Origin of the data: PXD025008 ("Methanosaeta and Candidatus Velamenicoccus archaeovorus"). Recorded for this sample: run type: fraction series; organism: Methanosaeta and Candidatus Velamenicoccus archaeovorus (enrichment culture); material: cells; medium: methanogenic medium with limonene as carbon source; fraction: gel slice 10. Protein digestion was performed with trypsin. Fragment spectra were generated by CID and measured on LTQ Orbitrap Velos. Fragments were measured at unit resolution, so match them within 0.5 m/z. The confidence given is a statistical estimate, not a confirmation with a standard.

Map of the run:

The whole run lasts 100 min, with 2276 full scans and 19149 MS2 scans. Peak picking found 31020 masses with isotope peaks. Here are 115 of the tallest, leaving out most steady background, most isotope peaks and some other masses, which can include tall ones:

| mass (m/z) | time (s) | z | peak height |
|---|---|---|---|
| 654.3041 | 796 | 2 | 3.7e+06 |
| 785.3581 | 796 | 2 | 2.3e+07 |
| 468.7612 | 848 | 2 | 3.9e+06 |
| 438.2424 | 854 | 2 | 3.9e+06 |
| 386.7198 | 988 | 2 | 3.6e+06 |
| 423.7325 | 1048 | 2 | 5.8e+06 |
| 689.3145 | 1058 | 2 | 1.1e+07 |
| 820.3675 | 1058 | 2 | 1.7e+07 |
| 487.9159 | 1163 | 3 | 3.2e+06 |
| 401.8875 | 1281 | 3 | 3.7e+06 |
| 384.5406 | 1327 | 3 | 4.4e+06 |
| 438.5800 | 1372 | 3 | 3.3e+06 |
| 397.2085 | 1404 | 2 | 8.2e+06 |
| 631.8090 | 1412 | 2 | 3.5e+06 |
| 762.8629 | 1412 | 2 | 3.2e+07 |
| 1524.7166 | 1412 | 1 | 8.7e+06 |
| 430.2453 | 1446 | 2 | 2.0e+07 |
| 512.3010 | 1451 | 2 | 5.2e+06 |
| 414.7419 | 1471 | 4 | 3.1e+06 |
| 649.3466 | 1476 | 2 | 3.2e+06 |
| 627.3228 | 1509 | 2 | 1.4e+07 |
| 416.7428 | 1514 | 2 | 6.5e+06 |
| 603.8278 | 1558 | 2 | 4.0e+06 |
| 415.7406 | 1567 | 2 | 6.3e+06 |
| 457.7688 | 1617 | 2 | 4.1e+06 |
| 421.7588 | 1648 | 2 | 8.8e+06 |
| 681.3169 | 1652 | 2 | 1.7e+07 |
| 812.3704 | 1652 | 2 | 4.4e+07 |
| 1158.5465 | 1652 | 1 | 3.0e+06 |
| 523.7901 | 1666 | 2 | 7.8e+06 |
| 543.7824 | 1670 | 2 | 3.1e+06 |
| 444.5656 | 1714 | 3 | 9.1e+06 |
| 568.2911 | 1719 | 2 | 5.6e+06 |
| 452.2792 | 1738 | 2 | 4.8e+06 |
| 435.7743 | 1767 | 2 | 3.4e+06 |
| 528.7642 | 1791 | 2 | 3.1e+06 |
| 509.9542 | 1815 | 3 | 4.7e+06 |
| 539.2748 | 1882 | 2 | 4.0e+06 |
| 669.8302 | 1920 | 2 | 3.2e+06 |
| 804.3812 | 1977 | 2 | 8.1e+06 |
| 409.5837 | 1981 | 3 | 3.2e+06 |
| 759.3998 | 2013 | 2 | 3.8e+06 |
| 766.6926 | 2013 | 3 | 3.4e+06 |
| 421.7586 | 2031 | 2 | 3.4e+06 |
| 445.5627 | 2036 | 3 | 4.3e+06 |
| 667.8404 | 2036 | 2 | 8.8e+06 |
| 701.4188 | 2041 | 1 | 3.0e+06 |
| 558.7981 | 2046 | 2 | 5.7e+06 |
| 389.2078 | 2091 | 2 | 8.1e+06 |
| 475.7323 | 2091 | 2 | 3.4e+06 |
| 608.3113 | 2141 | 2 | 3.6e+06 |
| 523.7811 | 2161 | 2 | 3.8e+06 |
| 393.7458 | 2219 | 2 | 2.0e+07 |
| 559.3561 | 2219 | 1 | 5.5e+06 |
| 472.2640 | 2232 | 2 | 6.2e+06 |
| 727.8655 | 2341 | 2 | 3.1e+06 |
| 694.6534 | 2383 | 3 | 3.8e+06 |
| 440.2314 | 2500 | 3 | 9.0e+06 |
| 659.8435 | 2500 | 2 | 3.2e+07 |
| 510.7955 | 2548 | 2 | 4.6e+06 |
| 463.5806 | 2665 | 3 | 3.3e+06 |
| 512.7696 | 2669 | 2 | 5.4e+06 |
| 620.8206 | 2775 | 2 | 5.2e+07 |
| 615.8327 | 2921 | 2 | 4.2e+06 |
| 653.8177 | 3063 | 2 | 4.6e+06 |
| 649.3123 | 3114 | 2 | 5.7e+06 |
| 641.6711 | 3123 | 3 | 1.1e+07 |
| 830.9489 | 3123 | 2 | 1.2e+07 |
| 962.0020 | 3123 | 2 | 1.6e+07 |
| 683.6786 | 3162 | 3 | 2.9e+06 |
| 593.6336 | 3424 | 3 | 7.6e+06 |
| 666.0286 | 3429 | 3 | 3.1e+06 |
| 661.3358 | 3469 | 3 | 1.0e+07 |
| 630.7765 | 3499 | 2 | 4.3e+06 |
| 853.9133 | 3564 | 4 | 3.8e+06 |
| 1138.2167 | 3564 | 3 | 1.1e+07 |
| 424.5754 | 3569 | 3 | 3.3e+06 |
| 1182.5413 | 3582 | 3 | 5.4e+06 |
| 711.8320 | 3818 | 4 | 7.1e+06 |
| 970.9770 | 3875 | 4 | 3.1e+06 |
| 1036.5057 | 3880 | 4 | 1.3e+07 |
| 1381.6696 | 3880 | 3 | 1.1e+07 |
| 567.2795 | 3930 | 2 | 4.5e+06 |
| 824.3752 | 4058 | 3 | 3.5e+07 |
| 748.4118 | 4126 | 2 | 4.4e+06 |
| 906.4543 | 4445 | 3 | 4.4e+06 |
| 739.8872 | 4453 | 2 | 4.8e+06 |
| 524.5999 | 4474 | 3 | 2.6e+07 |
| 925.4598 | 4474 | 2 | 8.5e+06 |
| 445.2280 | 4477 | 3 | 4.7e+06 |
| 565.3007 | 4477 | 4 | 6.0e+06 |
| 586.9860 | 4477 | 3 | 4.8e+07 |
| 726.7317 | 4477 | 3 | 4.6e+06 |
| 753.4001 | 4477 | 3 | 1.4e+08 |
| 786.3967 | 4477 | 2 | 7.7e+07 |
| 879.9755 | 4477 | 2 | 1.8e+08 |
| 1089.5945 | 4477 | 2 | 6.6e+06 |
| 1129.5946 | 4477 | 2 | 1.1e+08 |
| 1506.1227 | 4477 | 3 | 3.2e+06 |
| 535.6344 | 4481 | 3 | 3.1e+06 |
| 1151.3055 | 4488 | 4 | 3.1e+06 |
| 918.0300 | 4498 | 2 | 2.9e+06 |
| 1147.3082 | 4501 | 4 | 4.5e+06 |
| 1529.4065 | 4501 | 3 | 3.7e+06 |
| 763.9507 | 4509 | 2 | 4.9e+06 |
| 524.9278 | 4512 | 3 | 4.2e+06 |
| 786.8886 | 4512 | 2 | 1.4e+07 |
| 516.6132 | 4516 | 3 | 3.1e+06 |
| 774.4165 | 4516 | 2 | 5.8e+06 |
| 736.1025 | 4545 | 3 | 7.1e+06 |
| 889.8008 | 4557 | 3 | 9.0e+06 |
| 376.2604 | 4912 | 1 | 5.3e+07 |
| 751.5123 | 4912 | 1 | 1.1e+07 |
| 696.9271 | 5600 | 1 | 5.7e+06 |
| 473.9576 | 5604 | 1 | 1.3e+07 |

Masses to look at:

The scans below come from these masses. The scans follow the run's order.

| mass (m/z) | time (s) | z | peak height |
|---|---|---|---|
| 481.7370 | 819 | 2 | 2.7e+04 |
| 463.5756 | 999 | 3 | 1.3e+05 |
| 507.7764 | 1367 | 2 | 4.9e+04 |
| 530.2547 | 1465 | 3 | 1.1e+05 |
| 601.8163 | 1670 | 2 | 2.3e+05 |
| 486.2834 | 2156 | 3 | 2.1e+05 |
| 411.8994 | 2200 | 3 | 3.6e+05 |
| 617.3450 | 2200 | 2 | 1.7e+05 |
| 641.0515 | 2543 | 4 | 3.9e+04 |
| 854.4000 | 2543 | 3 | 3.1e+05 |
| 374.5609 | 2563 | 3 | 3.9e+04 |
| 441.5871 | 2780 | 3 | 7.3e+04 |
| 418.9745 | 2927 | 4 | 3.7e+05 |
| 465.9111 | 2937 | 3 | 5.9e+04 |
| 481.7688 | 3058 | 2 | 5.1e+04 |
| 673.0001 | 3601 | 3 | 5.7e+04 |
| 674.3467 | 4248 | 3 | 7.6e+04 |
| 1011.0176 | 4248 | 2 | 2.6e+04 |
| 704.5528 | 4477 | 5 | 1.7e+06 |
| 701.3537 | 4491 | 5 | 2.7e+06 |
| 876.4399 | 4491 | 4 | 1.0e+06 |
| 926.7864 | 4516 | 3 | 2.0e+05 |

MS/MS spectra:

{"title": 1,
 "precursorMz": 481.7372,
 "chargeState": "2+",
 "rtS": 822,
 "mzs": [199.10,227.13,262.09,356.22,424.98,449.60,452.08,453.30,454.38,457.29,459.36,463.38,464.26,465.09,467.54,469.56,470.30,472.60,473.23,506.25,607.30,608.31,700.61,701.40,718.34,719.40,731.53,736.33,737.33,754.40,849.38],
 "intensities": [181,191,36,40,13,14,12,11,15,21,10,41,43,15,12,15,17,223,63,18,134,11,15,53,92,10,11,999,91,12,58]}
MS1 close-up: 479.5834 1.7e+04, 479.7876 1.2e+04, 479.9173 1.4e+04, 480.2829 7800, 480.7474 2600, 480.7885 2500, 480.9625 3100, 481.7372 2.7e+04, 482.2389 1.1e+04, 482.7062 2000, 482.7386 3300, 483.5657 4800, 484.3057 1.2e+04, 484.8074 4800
Possible identities: {"IIETEDDK": "secure"}
Ions assigned: y6 = 736.33, precursor-H2O^2 = 472.60, b2 = 227.13, a2 = 199.10, y5 = 607.30, y6-H2O = 718.34, y6 M+1 = 737.33, y7 = 849.38, b6 = 701.40, b3 = 356.22, y2 = 262.09, b4 = 457.29, y5 M+1 = 608.31, y6-H2O M+1 = 719.40

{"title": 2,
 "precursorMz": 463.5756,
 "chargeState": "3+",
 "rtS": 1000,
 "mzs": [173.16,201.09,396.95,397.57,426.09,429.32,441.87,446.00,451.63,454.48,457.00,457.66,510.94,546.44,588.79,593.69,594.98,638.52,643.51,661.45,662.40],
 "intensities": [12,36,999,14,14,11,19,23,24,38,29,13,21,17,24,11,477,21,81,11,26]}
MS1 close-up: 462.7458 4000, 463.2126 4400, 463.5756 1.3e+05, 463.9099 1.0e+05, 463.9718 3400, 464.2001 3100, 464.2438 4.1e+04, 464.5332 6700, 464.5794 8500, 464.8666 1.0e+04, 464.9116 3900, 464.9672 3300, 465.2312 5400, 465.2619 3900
Possible identities: {"LSPAGTSTVERDR": "probable"}
Ions assigned: y11^3 = 396.95, y11^2 = 594.98, b2 = 201.09, y3 = 446.00, y12^2 = 638.52, y9^2 = 510.94

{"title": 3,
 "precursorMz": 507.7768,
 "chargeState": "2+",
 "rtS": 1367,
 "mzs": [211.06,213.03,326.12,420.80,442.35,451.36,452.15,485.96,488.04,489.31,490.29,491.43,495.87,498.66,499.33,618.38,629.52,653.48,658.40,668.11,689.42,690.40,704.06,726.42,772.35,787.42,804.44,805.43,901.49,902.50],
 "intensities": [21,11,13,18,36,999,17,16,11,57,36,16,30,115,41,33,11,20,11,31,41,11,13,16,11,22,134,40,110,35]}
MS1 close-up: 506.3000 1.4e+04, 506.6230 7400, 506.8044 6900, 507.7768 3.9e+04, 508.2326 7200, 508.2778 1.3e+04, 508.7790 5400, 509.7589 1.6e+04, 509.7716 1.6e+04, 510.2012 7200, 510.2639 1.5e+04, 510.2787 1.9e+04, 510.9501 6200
Possible identities: {"IPDAEAATVK": "secure"}
Ions assigned: y9^2 = 451.36, y8 = 804.44, precursor-H2O^2 = 498.66, y9 = 901.49, y5 = 489.31, y7 = 689.42, y8 M+1 = 805.43, y9-H2O^2 = 442.35, y9 M+1 = 902.50, y6 = 618.38, y8-NH3 = 787.42, b2 = 211.06, y7 M+1 = 690.40

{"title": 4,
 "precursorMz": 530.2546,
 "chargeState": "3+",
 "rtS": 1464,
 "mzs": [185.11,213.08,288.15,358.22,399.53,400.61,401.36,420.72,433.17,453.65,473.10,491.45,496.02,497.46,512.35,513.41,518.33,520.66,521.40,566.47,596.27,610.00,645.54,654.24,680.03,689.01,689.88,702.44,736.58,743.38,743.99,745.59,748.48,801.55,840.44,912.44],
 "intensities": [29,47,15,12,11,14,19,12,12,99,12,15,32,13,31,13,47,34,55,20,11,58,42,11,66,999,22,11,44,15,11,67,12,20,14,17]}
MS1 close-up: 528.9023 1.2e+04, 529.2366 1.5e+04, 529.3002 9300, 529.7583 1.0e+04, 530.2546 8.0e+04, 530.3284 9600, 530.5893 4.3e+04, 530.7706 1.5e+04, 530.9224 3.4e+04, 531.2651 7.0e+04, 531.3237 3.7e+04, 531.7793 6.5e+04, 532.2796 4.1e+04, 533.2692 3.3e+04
Possible identities: {"VLSASYKDEYGNDK": "secure"}
Ions assigned: y12^2 = 689.01, y12-H2O^3 = 453.65, y13^2 = 745.59, y12-H2O^2 = 680.03, y10^2 = 610.00, b2 = 213.08, y13-H2O^2 = 736.58, y11^2 = 645.54, a2 = 185.11, y9^2 = 566.47

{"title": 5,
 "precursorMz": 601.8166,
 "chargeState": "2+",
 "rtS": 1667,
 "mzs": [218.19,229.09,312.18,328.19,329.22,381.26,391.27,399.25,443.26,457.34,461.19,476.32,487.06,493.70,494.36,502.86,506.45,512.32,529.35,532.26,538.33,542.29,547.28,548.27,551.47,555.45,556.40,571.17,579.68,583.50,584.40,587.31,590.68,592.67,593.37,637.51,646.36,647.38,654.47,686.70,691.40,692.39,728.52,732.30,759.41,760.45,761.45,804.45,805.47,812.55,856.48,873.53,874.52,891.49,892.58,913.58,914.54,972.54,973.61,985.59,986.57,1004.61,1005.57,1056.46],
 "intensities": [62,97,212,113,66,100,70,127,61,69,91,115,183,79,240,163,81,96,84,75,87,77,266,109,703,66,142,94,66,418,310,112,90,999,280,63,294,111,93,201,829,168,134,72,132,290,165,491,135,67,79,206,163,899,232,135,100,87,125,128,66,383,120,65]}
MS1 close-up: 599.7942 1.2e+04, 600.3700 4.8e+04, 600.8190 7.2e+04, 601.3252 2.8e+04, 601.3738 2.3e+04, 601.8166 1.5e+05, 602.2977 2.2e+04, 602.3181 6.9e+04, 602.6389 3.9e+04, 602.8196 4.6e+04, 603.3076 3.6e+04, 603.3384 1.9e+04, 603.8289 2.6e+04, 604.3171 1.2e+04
Possible identities: {"TPLSLSQEEAK": "secure"}
Ions assigned: precursor-H2O^2 = 592.67, y8 = 891.49, y6 = 691.40, y10^2 = 551.47, y7 = 804.45, y9 = 1004.61, b5-H2O = 494.36, y8 M+1 = 892.58, b3 = 312.18, y6 M+1 = 692.39, y9^2 = 502.86, y7 M+1 = 805.47, b9 = 985.59, b4 = 399.25, y9 M+1 = 1005.57, y4 = 476.32, y5-NH3 = 587.31, b4-H2O = 381.26, b5 = 512.32, b8 = 856.48, y10-H2O^2 = 542.29, b10 = 1056.46, y2 = 218.19

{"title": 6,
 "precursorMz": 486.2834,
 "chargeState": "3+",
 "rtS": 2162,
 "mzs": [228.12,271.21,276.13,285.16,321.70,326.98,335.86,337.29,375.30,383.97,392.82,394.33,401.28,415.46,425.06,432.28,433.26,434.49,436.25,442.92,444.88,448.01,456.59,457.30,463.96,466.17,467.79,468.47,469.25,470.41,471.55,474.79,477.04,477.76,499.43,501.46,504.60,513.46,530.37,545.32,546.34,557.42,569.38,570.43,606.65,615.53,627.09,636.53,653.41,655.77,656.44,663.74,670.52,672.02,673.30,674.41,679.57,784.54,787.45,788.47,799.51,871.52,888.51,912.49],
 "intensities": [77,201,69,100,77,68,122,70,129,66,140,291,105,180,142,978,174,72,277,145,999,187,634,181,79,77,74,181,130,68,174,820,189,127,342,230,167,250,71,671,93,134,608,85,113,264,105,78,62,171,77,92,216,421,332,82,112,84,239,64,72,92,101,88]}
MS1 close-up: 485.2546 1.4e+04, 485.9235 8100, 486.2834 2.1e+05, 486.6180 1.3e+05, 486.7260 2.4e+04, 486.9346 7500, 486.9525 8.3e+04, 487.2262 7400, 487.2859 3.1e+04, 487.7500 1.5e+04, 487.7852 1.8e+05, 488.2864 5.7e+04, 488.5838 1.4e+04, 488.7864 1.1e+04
Possible identities: {"NLLDLTLRELEK": "secure"}
Ions assigned: y7^2 = 444.88, b5 = 569.38, y11^2 = 672.02, y6^2 = 394.33, y10^2 = 615.53, y6 = 787.45, b6 = 670.52, b6^2 = 335.86, y7 = 888.51, b5 M+1 = 570.43, b2 = 228.12, y2 = 276.13, b6-H2O^2 = 326.98, y6 M+1 = 788.47, b6-NH3 = 653.41

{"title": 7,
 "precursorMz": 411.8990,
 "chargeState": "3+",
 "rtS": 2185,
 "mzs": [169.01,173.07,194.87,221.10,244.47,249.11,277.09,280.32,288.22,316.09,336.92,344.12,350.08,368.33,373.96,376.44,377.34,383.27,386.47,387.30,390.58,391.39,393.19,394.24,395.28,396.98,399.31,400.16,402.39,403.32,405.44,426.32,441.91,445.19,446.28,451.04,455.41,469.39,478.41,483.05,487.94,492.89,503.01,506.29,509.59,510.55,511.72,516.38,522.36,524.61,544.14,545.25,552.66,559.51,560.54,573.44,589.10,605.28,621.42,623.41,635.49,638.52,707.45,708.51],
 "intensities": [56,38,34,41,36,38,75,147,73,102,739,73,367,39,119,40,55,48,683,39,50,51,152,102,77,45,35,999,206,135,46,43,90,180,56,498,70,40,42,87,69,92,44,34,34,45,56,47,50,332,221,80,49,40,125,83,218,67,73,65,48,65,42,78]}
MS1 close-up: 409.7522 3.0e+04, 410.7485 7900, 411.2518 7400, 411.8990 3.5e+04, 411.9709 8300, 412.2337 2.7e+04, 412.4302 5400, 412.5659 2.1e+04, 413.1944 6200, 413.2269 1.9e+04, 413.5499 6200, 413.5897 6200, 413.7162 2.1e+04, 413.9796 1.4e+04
Possible identities: {"EGFEVLAVNKK": "secure"}
Ions assigned: y6^2 = 336.92, y7^2 = 386.47, y8^2 = 451.04, y9^3 = 350.08, y9^2 = 524.61, b4-H2O = 445.19, y5^2 = 280.32, b7^2 = 373.96, b3-H2O = 316.09, y8-H2O^2 = 441.91, b4-H2O M+1 = 446.28

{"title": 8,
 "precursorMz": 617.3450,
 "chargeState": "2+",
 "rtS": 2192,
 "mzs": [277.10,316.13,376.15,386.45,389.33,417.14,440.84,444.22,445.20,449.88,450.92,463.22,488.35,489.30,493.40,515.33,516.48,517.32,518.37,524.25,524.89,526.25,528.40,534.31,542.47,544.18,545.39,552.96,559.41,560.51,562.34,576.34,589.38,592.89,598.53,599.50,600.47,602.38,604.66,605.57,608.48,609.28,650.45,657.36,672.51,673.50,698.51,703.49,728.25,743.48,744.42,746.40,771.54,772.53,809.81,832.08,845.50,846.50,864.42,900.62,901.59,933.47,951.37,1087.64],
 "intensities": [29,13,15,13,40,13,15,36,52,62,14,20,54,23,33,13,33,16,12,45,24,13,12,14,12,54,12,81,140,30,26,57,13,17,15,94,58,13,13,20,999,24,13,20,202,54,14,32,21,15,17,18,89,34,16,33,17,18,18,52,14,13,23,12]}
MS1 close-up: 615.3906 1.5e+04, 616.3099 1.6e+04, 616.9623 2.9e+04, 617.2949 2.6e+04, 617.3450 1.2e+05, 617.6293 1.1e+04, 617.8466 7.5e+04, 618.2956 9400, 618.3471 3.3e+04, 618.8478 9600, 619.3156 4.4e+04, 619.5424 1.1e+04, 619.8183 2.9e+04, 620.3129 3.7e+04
Possible identities: {"EGFEVLAVNKK": "secure"}
Ions assigned: precursor-H2O^2 = 608.48, y6 = 672.51, y5 = 559.41, y7 = 771.54, y10^2 = 552.96, y4 = 488.35, y6 M+1 = 673.50, b4-H2O = 445.20, y8 = 900.62, y3 = 389.33, y7 M+1 = 772.53, y5 M+1 = 560.51, b5 = 562.34, y4 M+1 = 489.30, y8 M+1 = 901.59

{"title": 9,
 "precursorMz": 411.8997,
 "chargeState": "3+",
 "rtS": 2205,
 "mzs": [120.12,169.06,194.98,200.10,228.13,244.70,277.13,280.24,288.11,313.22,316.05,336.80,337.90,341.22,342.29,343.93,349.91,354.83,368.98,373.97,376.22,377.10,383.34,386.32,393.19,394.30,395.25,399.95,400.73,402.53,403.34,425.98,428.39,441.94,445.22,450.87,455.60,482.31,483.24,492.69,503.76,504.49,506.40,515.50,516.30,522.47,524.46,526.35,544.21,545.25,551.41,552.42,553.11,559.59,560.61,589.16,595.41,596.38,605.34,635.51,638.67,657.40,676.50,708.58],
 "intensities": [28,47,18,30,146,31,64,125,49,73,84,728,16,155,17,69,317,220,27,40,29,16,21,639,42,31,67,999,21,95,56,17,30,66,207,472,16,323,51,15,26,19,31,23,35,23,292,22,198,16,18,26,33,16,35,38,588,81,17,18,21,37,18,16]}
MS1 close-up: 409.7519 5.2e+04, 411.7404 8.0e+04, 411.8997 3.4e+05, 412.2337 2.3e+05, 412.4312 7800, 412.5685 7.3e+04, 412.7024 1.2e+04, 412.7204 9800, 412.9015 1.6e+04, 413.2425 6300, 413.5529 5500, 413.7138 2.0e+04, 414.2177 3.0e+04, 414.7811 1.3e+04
Same precursor as scan 7 and at about the same time. Recurring here: that scan's y5^2, y6^2, y7^2, y8^2, y9^2 and y9^3.
Possible identities: {"EGFEVLAVNKK": "secure"}
Ions assigned: y6^2 = 336.80, y7^2 = 386.32, y8^2 = 450.87, y9^3 = 349.91, y9^2 = 524.46, b4-H2O = 445.22, y5^2 = 280.24, b3-H2O = 316.05, b2-H2O = 169.06, imm F = 120.12

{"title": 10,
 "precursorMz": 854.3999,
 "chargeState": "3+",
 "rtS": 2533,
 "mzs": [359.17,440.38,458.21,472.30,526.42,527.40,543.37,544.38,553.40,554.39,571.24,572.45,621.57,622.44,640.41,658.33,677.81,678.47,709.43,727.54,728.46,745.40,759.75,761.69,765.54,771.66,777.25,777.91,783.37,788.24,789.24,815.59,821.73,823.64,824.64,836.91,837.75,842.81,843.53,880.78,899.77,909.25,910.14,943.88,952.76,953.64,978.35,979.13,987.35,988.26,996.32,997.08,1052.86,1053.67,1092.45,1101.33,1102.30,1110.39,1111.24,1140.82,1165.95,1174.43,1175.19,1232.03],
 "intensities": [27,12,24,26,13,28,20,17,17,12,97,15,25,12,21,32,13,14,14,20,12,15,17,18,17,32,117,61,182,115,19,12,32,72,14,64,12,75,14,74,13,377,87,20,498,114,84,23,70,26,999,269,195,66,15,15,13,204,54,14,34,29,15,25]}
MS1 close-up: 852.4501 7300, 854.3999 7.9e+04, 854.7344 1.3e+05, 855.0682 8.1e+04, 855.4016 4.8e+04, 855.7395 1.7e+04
Possible identities: {"VDQDLSSGNAGYLTGASHEDLQAGR": "secure"}
Ions assigned: y20^2 = 996.32, y19^2 = 952.76, y18^2 = 909.25, y22^2 = 1110.39, y21^2 = 1052.86, y23^3 = 783.37, y23-H2O^3 = 777.25, y7 or y15^2 = 788.24, b5 = 571.24, y16^2 = 823.64, b10 = 987.35, b6 = 658.33, b10 M+1 = 988.26, y12^2 = 621.57, b4 = 458.21

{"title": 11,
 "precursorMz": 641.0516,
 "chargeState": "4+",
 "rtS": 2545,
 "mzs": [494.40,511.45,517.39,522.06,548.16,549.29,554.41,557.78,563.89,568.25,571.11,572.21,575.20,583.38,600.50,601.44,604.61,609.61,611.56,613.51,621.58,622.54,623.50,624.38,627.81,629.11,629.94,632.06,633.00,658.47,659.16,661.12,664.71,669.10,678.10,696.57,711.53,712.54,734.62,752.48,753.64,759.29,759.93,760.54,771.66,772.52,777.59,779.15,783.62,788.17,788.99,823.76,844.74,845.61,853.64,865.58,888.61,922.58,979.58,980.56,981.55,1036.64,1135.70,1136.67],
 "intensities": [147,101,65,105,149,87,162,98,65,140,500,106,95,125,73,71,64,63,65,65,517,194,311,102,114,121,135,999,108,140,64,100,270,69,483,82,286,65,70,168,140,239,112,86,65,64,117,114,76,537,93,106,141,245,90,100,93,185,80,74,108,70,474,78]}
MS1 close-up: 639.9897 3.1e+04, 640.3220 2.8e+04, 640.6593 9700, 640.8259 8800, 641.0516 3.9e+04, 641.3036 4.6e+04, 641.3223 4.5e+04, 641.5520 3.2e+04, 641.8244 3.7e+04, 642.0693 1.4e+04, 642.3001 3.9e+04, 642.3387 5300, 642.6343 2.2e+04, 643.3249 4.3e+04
Same neutral mass as scan 10, at another charge and at about the same time. The peaks in common include that scan's b5, y12^2 and y16^2.
Possible identities: {"VDQDLSSGNAGYLTGASHEDLQAGR": "probable"}
Ions assigned: y7 = 788.17, y12^2 = 621.58, b5 = 571.11, y13^2 = 678.10, b14^2 = 711.53, y14^2 = 759.29, y16^2 = 823.76, b5 M+1 = 572.21, y7 M+1 = 788.99, y6 = 659.16

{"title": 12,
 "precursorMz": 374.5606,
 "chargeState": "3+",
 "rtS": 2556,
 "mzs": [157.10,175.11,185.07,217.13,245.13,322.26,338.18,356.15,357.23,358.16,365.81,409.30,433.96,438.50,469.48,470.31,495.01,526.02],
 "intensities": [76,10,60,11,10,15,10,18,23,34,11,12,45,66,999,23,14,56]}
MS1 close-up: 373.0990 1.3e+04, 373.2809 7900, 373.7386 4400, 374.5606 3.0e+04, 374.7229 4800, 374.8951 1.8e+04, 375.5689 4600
Possible identities: {"ALALEQLVHK": "probable"}
Ions assigned: y8^2 = 469.48, a2 = 157.10, b2 = 185.07, y9^2 = 526.02, y7^2 = 433.96

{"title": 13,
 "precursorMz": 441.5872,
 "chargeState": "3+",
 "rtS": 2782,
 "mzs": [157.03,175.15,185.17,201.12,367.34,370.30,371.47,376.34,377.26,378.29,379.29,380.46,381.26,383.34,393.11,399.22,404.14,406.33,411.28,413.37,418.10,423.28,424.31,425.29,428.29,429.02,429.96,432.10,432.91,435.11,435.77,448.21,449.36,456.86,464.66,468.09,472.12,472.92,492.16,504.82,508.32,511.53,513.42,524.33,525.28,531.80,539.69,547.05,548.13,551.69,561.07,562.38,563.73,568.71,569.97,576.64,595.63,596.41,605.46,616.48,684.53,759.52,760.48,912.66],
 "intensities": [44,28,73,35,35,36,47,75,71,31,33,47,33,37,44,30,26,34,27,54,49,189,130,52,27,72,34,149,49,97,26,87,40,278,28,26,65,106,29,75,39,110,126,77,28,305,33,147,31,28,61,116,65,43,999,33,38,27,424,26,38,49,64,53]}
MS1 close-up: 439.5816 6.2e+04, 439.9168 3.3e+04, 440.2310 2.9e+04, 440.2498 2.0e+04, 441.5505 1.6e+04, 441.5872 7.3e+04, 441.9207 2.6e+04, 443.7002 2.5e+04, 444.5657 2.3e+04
Possible identities: {"IALIPDHFTPAK": "probable"}
Ions assigned: y10^2 = 569.97, y11^2 = 605.46, y8^2 = 456.86, y9^2 = 513.42, y8-NH3^2 or y8-H2O^2 = 448.21, b2 = 185.17, b7 = 760.48, b5 = 508.32, b4 = 411.28

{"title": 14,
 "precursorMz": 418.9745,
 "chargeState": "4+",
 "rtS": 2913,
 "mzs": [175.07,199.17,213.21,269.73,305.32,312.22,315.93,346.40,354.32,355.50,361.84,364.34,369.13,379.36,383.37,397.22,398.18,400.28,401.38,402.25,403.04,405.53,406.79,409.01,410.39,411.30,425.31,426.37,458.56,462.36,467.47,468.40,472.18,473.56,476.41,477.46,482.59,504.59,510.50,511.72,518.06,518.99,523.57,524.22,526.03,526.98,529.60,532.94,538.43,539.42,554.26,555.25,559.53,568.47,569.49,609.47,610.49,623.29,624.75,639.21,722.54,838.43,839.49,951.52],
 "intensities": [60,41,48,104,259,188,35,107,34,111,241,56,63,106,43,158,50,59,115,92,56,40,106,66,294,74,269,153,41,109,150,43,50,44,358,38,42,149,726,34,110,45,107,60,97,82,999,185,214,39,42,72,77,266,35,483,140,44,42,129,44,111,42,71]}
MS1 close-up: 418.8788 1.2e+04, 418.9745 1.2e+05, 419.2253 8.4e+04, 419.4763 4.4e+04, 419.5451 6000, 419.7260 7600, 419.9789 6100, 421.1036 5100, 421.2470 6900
Possible identities: {"SGDHPESQLIAILHR": "secure"}
Ions assigned: y14^3 = 529.60, y13^3 = 510.50, y5 = 609.47, b9^2 = 476.41, y3 = 425.31, b11^2 = 568.47, y5^2 = 305.32, y6^2 = 361.84, y4 = 538.43, y2 = 312.22, b10^2 = 532.94, b4 = 397.22, b9-H2O^2 = 467.47, y5 M+1 = 610.49, y11^2 = 639.21, b8 = 838.43, y4^2 = 269.73, y9^2 = 526.03, b9 = 951.52, b4 M+1 = 398.18, y3^2 = 213.21, b6 = 623.29, y6 = 722.54, y8^2 = 482.59, b8 M+1 = 839.49, b4^2 = 199.17, y4 M+1 = 539.42

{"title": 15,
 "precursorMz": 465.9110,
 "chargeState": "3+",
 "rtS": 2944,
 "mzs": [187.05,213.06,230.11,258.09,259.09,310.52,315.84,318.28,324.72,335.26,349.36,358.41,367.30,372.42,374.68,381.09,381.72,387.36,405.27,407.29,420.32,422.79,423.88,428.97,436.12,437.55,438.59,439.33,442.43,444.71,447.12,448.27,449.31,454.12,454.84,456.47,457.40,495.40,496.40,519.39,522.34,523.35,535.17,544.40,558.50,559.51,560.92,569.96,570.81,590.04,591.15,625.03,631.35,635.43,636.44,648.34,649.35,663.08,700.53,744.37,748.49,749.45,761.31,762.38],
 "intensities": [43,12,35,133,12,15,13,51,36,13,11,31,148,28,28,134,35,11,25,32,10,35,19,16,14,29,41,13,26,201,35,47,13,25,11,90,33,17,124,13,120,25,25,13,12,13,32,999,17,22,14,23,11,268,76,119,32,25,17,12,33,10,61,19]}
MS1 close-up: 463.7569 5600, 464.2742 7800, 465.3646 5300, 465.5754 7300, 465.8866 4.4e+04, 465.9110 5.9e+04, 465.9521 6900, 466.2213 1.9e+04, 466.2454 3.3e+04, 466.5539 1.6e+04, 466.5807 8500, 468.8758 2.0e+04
Possible identities: {"M[Oxidation]DKQEIIDFIK": "secure"}
Ions assigned: y5 = 635.43, b6^2 = 381.09, y4 = 522.34, b5 = 648.34, y5 M+1 = 636.44, b6 = 761.31, y5^2 = 318.28, b5^2 = 324.72, y6 = 748.49, b5 M+1 = 649.35, y3 = 407.29, y4 M+1 = 523.35, y10^2 = 625.03, b6 M+1 = 762.38, y6 M+1 = 749.45

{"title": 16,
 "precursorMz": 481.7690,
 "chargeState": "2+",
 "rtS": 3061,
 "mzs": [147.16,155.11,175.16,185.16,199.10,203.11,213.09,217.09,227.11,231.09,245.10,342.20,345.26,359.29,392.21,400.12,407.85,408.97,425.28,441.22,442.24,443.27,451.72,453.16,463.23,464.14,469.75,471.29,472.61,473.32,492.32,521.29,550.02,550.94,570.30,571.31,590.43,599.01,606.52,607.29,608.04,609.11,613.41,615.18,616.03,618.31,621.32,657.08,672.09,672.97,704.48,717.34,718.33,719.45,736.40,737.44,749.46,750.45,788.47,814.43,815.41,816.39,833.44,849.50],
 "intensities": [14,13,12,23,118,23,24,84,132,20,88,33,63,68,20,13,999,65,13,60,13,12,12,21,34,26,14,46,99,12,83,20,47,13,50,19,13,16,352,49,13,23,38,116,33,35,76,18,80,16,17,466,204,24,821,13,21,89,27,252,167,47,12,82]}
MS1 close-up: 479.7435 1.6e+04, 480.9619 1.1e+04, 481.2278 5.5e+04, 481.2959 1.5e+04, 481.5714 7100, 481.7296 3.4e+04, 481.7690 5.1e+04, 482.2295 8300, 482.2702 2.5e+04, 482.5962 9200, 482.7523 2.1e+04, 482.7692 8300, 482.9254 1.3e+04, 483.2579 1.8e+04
Possible identities: {"ILDEFGIR": "uncertain", "LLDEFGLR": "uncertain"}
Mass alone cannot separate the I and L versions.
Ions assigned (best match): y6 = 736.40, b2 = 227.11, a2 = 199.10, precursor-H2O^2 = 472.61, y4 = 492.32, y7 = 849.50, y5 = 621.32, y3 = 345.26, b4 = 471.29, b5 = 618.31, b3 = 342.20, b7 = 788.47, b4-H2O = 453.16, y6 M+1 = 737.44

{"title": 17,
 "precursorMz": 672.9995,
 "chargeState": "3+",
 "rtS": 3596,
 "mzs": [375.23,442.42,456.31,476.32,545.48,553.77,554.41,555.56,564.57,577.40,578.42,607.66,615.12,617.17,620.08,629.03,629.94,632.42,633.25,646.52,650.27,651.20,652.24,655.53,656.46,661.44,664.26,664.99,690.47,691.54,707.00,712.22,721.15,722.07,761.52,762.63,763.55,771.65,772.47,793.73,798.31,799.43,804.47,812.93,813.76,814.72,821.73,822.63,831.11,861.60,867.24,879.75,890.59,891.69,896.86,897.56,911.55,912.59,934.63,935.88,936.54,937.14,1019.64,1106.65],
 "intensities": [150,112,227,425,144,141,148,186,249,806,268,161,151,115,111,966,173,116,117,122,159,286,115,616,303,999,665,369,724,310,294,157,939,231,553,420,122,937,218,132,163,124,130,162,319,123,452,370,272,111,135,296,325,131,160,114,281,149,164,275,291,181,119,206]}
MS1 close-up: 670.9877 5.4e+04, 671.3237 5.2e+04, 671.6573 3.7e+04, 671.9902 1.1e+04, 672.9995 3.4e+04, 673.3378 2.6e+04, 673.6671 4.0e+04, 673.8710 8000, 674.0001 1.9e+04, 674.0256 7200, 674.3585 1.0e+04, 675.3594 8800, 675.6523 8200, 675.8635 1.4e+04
Possible identities: {"M[Oxidation]KIM[Oxidation]DFLSEEAITTDLK": "secure"}
Ions assigned: b10^2 = 629.03, b12^2 = 721.15, b13^2 = 771.65, y5 = 577.40, y6 = 690.47, b11^2 = 664.26, b11-H2O^2 = 655.53, y7 = 761.52, b14^2 = 821.73, y4 = 476.32, y8 = 890.59, y6 M+1 = 691.54, b15^2 = 879.75, b7 = 911.55, y16^2 or b16^2 = 935.88, y5 M+1 = 578.42, b9^2 = 564.57, b7^2 = 456.31, y10 = 1106.65, y3 = 375.23, b7 M+1 = 912.59, y10^2 = 553.77, y8 M+1 = 891.69, y9 = 1019.64

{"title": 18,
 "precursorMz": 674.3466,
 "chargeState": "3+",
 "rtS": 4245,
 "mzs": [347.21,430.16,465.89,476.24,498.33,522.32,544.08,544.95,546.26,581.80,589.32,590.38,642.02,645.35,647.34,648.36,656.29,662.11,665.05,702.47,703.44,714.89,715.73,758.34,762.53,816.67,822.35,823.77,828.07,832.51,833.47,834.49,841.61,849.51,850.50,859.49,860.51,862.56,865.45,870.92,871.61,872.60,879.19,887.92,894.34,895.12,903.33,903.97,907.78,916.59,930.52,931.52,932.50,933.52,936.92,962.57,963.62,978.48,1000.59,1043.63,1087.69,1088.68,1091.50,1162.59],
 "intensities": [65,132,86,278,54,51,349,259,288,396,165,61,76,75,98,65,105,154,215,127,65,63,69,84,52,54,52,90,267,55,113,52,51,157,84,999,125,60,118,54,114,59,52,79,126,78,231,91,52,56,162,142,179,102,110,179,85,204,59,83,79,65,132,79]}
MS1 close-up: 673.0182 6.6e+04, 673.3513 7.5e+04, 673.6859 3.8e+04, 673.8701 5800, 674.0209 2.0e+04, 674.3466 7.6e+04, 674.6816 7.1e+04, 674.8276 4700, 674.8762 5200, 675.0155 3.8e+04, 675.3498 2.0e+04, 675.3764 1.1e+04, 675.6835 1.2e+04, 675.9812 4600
Possible identities: {"DMQFTEIIIAPSIQTEGK": "probable"}
Ions assigned: y8 = 859.49, b10^2 = 581.80, b9^2 = 546.26, b12-H2O^2 = 665.05, b8 = 978.48, y9 = 930.52, b9 = 1091.50, y8 M+1 = 860.51, b7 = 865.45, y9^2 = 465.89, y10 = 1043.63, y16^2 = 887.92, b10 = 1162.59, a3 = 347.21, y7 = 762.53

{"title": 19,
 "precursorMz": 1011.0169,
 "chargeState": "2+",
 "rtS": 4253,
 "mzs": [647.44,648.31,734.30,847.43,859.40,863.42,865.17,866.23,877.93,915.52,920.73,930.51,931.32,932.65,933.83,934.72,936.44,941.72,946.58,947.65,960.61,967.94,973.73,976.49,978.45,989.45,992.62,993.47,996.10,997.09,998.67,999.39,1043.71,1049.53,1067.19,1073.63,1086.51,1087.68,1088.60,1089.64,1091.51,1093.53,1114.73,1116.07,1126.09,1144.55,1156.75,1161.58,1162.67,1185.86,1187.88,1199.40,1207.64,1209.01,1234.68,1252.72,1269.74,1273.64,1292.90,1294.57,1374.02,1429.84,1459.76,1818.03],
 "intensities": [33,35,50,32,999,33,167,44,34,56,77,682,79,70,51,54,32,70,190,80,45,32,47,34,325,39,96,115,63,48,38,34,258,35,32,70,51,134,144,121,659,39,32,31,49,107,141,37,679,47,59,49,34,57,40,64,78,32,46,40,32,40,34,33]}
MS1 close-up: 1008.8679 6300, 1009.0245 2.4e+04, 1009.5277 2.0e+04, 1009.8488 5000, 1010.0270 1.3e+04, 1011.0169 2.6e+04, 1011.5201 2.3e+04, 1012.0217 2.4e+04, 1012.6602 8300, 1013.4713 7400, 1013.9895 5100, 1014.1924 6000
Same neutral mass as scan 18, at another charge and at about the same time. Shared peaks include scan 18's b7, b8, b9, b10, y8, y9 and y10.
Possible identities: {"DMQFTEIIIAPSIQTEGK": "probable"}
Ions assigned: y8 = 859.40, y9 = 930.51, b10 = 1162.67, b9 = 1091.51, b8 = 978.45, y10 = 1043.71, b7 = 865.17, y11 = 1156.75, b10-H2O = 1144.55, y9 M+1 = 931.32, y12 = 1269.74, b9-H2O = 1073.63, y12-NH3 = 1252.72, b6-H2O = 734.30, b8-H2O = 960.61, b7 M+1 = 866.23, b13 = 1459.76, b16 = 1818.03, b7-H2O = 847.43

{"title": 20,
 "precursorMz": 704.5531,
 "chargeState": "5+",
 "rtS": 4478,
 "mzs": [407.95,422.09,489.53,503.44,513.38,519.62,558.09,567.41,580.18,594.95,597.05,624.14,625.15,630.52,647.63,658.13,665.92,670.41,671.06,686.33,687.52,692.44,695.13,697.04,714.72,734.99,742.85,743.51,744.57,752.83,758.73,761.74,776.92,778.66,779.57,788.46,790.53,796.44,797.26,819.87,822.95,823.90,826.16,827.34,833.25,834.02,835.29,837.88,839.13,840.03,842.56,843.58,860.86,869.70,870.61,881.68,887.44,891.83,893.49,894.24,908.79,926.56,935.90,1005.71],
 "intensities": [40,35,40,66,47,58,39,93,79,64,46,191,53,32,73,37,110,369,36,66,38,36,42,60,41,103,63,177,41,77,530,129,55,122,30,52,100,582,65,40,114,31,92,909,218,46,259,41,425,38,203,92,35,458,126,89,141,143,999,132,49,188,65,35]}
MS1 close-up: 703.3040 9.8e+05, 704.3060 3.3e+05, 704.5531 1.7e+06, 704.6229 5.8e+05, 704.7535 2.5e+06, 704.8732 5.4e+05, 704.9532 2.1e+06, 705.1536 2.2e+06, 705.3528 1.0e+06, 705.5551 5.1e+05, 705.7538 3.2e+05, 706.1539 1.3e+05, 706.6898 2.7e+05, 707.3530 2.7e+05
Possible identities: {"TLGKEDVVYQLATHILSEEVTHEEM[Oxidation]FENLK": "secure"}
Ions assigned: y22^3 = 893.49, y20^3 = 796.44, y19^3 = 758.73, y14^2 = 869.70, y21^3 = 839.13, b15^2 = 835.29, b8 = 842.56, b11^2 or b17^3 = 624.14, y7 = 926.56, b7 = 743.51, b16^2 = 891.83, y12^2 = 761.74, b14^2 = 778.66, y18^3 = 734.99, b10^2 = 567.41, b8 M+1 = 843.58, y13^2 or b15-H2O^2 = 826.16, b7 M+1 = 744.57, b9 = 1005.71

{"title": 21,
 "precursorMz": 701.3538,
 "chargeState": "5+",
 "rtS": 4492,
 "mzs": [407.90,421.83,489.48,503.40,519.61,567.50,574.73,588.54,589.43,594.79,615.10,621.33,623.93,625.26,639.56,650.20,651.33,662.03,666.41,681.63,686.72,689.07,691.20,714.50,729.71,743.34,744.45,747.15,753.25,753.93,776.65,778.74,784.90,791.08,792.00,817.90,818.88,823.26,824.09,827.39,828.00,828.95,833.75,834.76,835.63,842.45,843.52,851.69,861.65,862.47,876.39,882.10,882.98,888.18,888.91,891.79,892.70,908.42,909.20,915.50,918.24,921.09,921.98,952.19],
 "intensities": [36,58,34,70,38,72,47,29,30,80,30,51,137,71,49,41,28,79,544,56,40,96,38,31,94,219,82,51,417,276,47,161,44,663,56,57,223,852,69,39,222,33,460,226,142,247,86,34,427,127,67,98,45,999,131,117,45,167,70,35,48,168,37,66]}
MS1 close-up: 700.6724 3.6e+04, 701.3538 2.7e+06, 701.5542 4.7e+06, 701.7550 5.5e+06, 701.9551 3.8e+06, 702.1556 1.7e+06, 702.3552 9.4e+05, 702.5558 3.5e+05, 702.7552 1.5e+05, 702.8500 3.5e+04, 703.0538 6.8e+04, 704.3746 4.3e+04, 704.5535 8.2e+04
Compared with scan 20, this peptide measures about 16.00 Da lighter. Shared peaks include that scan's b7, b8, b14^2 and b16^2. Moved by the same mass, divided by the ion's charge: that scan's y14^2 to 861.65, y18^3 to 729.71, y20^3 to 791.08, y21^3 to 833.75, y22^3 to 888.18.
Possible identities: {"TLGKEDVVYQLATHILSEEVTHEEMFENLK": "secure"}
Ions assigned: y22^3 = 888.18, y20^3 = 791.08, y21^3 = 833.75, y14^2 = 861.65, y19^3 or y12^2 = 753.25, b8 = 842.45, b7 = 743.34, y23^3 = 921.09, b24^3 = 908.42, b14^2 = 778.74, b11^2 or b17^3 = 623.93, b16^2 = 891.79, y11^2 = 689.07, y18^3 = 729.71, b8 M+1 = 843.52, b7 M+1 = 744.45, b16^3 = 594.79

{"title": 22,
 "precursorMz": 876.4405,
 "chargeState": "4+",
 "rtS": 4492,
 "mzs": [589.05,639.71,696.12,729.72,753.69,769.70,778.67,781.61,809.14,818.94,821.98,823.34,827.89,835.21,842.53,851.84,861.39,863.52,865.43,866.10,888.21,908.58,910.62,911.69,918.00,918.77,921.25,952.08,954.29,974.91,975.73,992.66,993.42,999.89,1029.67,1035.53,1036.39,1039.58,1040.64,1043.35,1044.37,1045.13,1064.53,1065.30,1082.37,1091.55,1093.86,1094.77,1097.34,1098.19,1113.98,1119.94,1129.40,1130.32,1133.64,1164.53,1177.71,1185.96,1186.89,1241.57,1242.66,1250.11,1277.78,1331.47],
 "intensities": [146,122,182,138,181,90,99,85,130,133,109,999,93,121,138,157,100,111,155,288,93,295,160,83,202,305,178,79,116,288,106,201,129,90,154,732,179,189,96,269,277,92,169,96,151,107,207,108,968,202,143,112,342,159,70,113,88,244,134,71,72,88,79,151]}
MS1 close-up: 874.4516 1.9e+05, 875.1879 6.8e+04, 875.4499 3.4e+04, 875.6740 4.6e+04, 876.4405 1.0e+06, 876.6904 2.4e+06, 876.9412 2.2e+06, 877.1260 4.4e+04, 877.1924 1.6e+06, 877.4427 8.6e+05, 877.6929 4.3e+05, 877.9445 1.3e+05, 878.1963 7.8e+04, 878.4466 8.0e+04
Relative to scan 20, the neutral mass is about 16.00 Da lighter. Recurring here: that scan's b8, b14^2 and b15^2. Moved by the same mass: scan 20's y7 to 910.62.
Possible identities: {"TLGKEDVVYQLATHILSEEVTHEEMFENLK": "secure"}
Ions assigned: y28^3 = 1097.34, y26^3 = 1035.53, y19^2 = 1129.40, y18^2 = 1093.86, y15^2 = 918.00, y8 = 1039.58, y7 = 910.62, y22^2 = 1331.47, b8 = 842.53, b15^2 = 835.21, b14^2 = 778.67, y8 M+1 = 1040.64, y7 M+1 = 911.69, y10 = 1277.78, b25^3 = 952.08, b10 = 1133.64

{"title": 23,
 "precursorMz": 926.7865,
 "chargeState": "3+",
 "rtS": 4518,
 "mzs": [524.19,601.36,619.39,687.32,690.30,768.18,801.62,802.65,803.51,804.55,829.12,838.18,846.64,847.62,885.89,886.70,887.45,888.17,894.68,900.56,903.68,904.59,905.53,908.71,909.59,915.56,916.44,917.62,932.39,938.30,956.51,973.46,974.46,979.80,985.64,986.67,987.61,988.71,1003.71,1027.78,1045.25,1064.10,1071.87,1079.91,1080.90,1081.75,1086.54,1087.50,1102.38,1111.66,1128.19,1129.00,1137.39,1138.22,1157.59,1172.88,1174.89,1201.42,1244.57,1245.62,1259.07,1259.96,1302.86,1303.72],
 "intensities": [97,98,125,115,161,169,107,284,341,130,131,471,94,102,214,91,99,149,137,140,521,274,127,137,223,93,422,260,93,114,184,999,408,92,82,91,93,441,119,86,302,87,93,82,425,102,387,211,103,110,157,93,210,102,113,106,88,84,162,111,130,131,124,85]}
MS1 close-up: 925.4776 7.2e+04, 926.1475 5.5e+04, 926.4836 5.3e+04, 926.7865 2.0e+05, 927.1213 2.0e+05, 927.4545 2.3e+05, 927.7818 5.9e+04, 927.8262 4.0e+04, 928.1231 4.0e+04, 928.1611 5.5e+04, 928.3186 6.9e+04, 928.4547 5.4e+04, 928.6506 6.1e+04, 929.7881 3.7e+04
Possible identities: {"EAYAAIALTTDTSLLSAIGNDYDFSR": "secure"}
Ions assigned: y8 = 973.46, b18^2 = 903.68, b17-H2O^2 = 838.18, y18^2 = 988.71, y20^2 = 1080.90, y7 = 916.44, y8 M+1 = 974.46, y9 = 1086.54, b8 = 803.51, y19^2 = 1045.25, b16-H2O^2 = 802.65, y7 M+1 = 917.62, y9 M+1 = 1087.50, y21^2 = 1137.39, b15^2 = 768.18, y11 = 1244.57, b22^2 or y21-H2O^2 = 1128.19, b18-H2O^2 = 894.68, b8 M+1 = 804.55, b24^2 = 1259.07, b6 = 619.39, b25^2 = 1302.86, y5 = 687.32, y10 = 1157.59, y11 M+1 = 1245.62, y22^2 = 1172.88, y16^2 = 887.45, b6-H2O = 601.36, y4 = 524.19, b10-H2O = 987.61

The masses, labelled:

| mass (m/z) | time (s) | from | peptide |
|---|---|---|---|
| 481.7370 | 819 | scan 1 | IIETEDDK |
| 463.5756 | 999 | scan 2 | LSPAGTSTVERDR |
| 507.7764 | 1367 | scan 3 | IPDAEAATVK |
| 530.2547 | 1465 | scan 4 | VLSASYKDEYGNDK |
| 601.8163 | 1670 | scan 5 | TPLSLSQEEAK |
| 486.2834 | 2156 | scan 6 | NLLDLTLRELEK |
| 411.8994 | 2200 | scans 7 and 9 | EGFEVLAVNKK |
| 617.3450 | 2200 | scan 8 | EGFEVLAVNKK |
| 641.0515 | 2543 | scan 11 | VDQDLSSGNAGYLTGASHEDLQAGR |
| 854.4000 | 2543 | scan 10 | VDQDLSSGNAGYLTGASHEDLQAGR |
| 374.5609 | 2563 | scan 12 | ALALEQLVHK |
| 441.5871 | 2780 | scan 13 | IALIPDHFTPAK |
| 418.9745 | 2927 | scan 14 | SGDHPESQLIAILHR |
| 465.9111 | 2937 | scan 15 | M[Oxidation]DKQEIIDFIK |
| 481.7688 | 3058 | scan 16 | ILDEFGIR (I or L uncertain) |
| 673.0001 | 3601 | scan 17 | M[Oxidation]KIM[Oxidation]DFLSEEAITTDLK |
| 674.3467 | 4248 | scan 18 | DMQFTEIIIAPSIQTEGK |
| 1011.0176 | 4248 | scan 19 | DMQFTEIIIAPSIQTEGK |
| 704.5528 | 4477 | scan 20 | TLGKEDVVYQLATHILSEEVTHEEM[Oxidation]FENLK |
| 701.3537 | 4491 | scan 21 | TLGKEDVVYQLATHILSEEVTHEEMFENLK |
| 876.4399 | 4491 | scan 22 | TLGKEDVVYQLATHILSEEVTHEEMFENLK |
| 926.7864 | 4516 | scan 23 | EAYAAIALTTDTSLLSAIGNDYDFSR |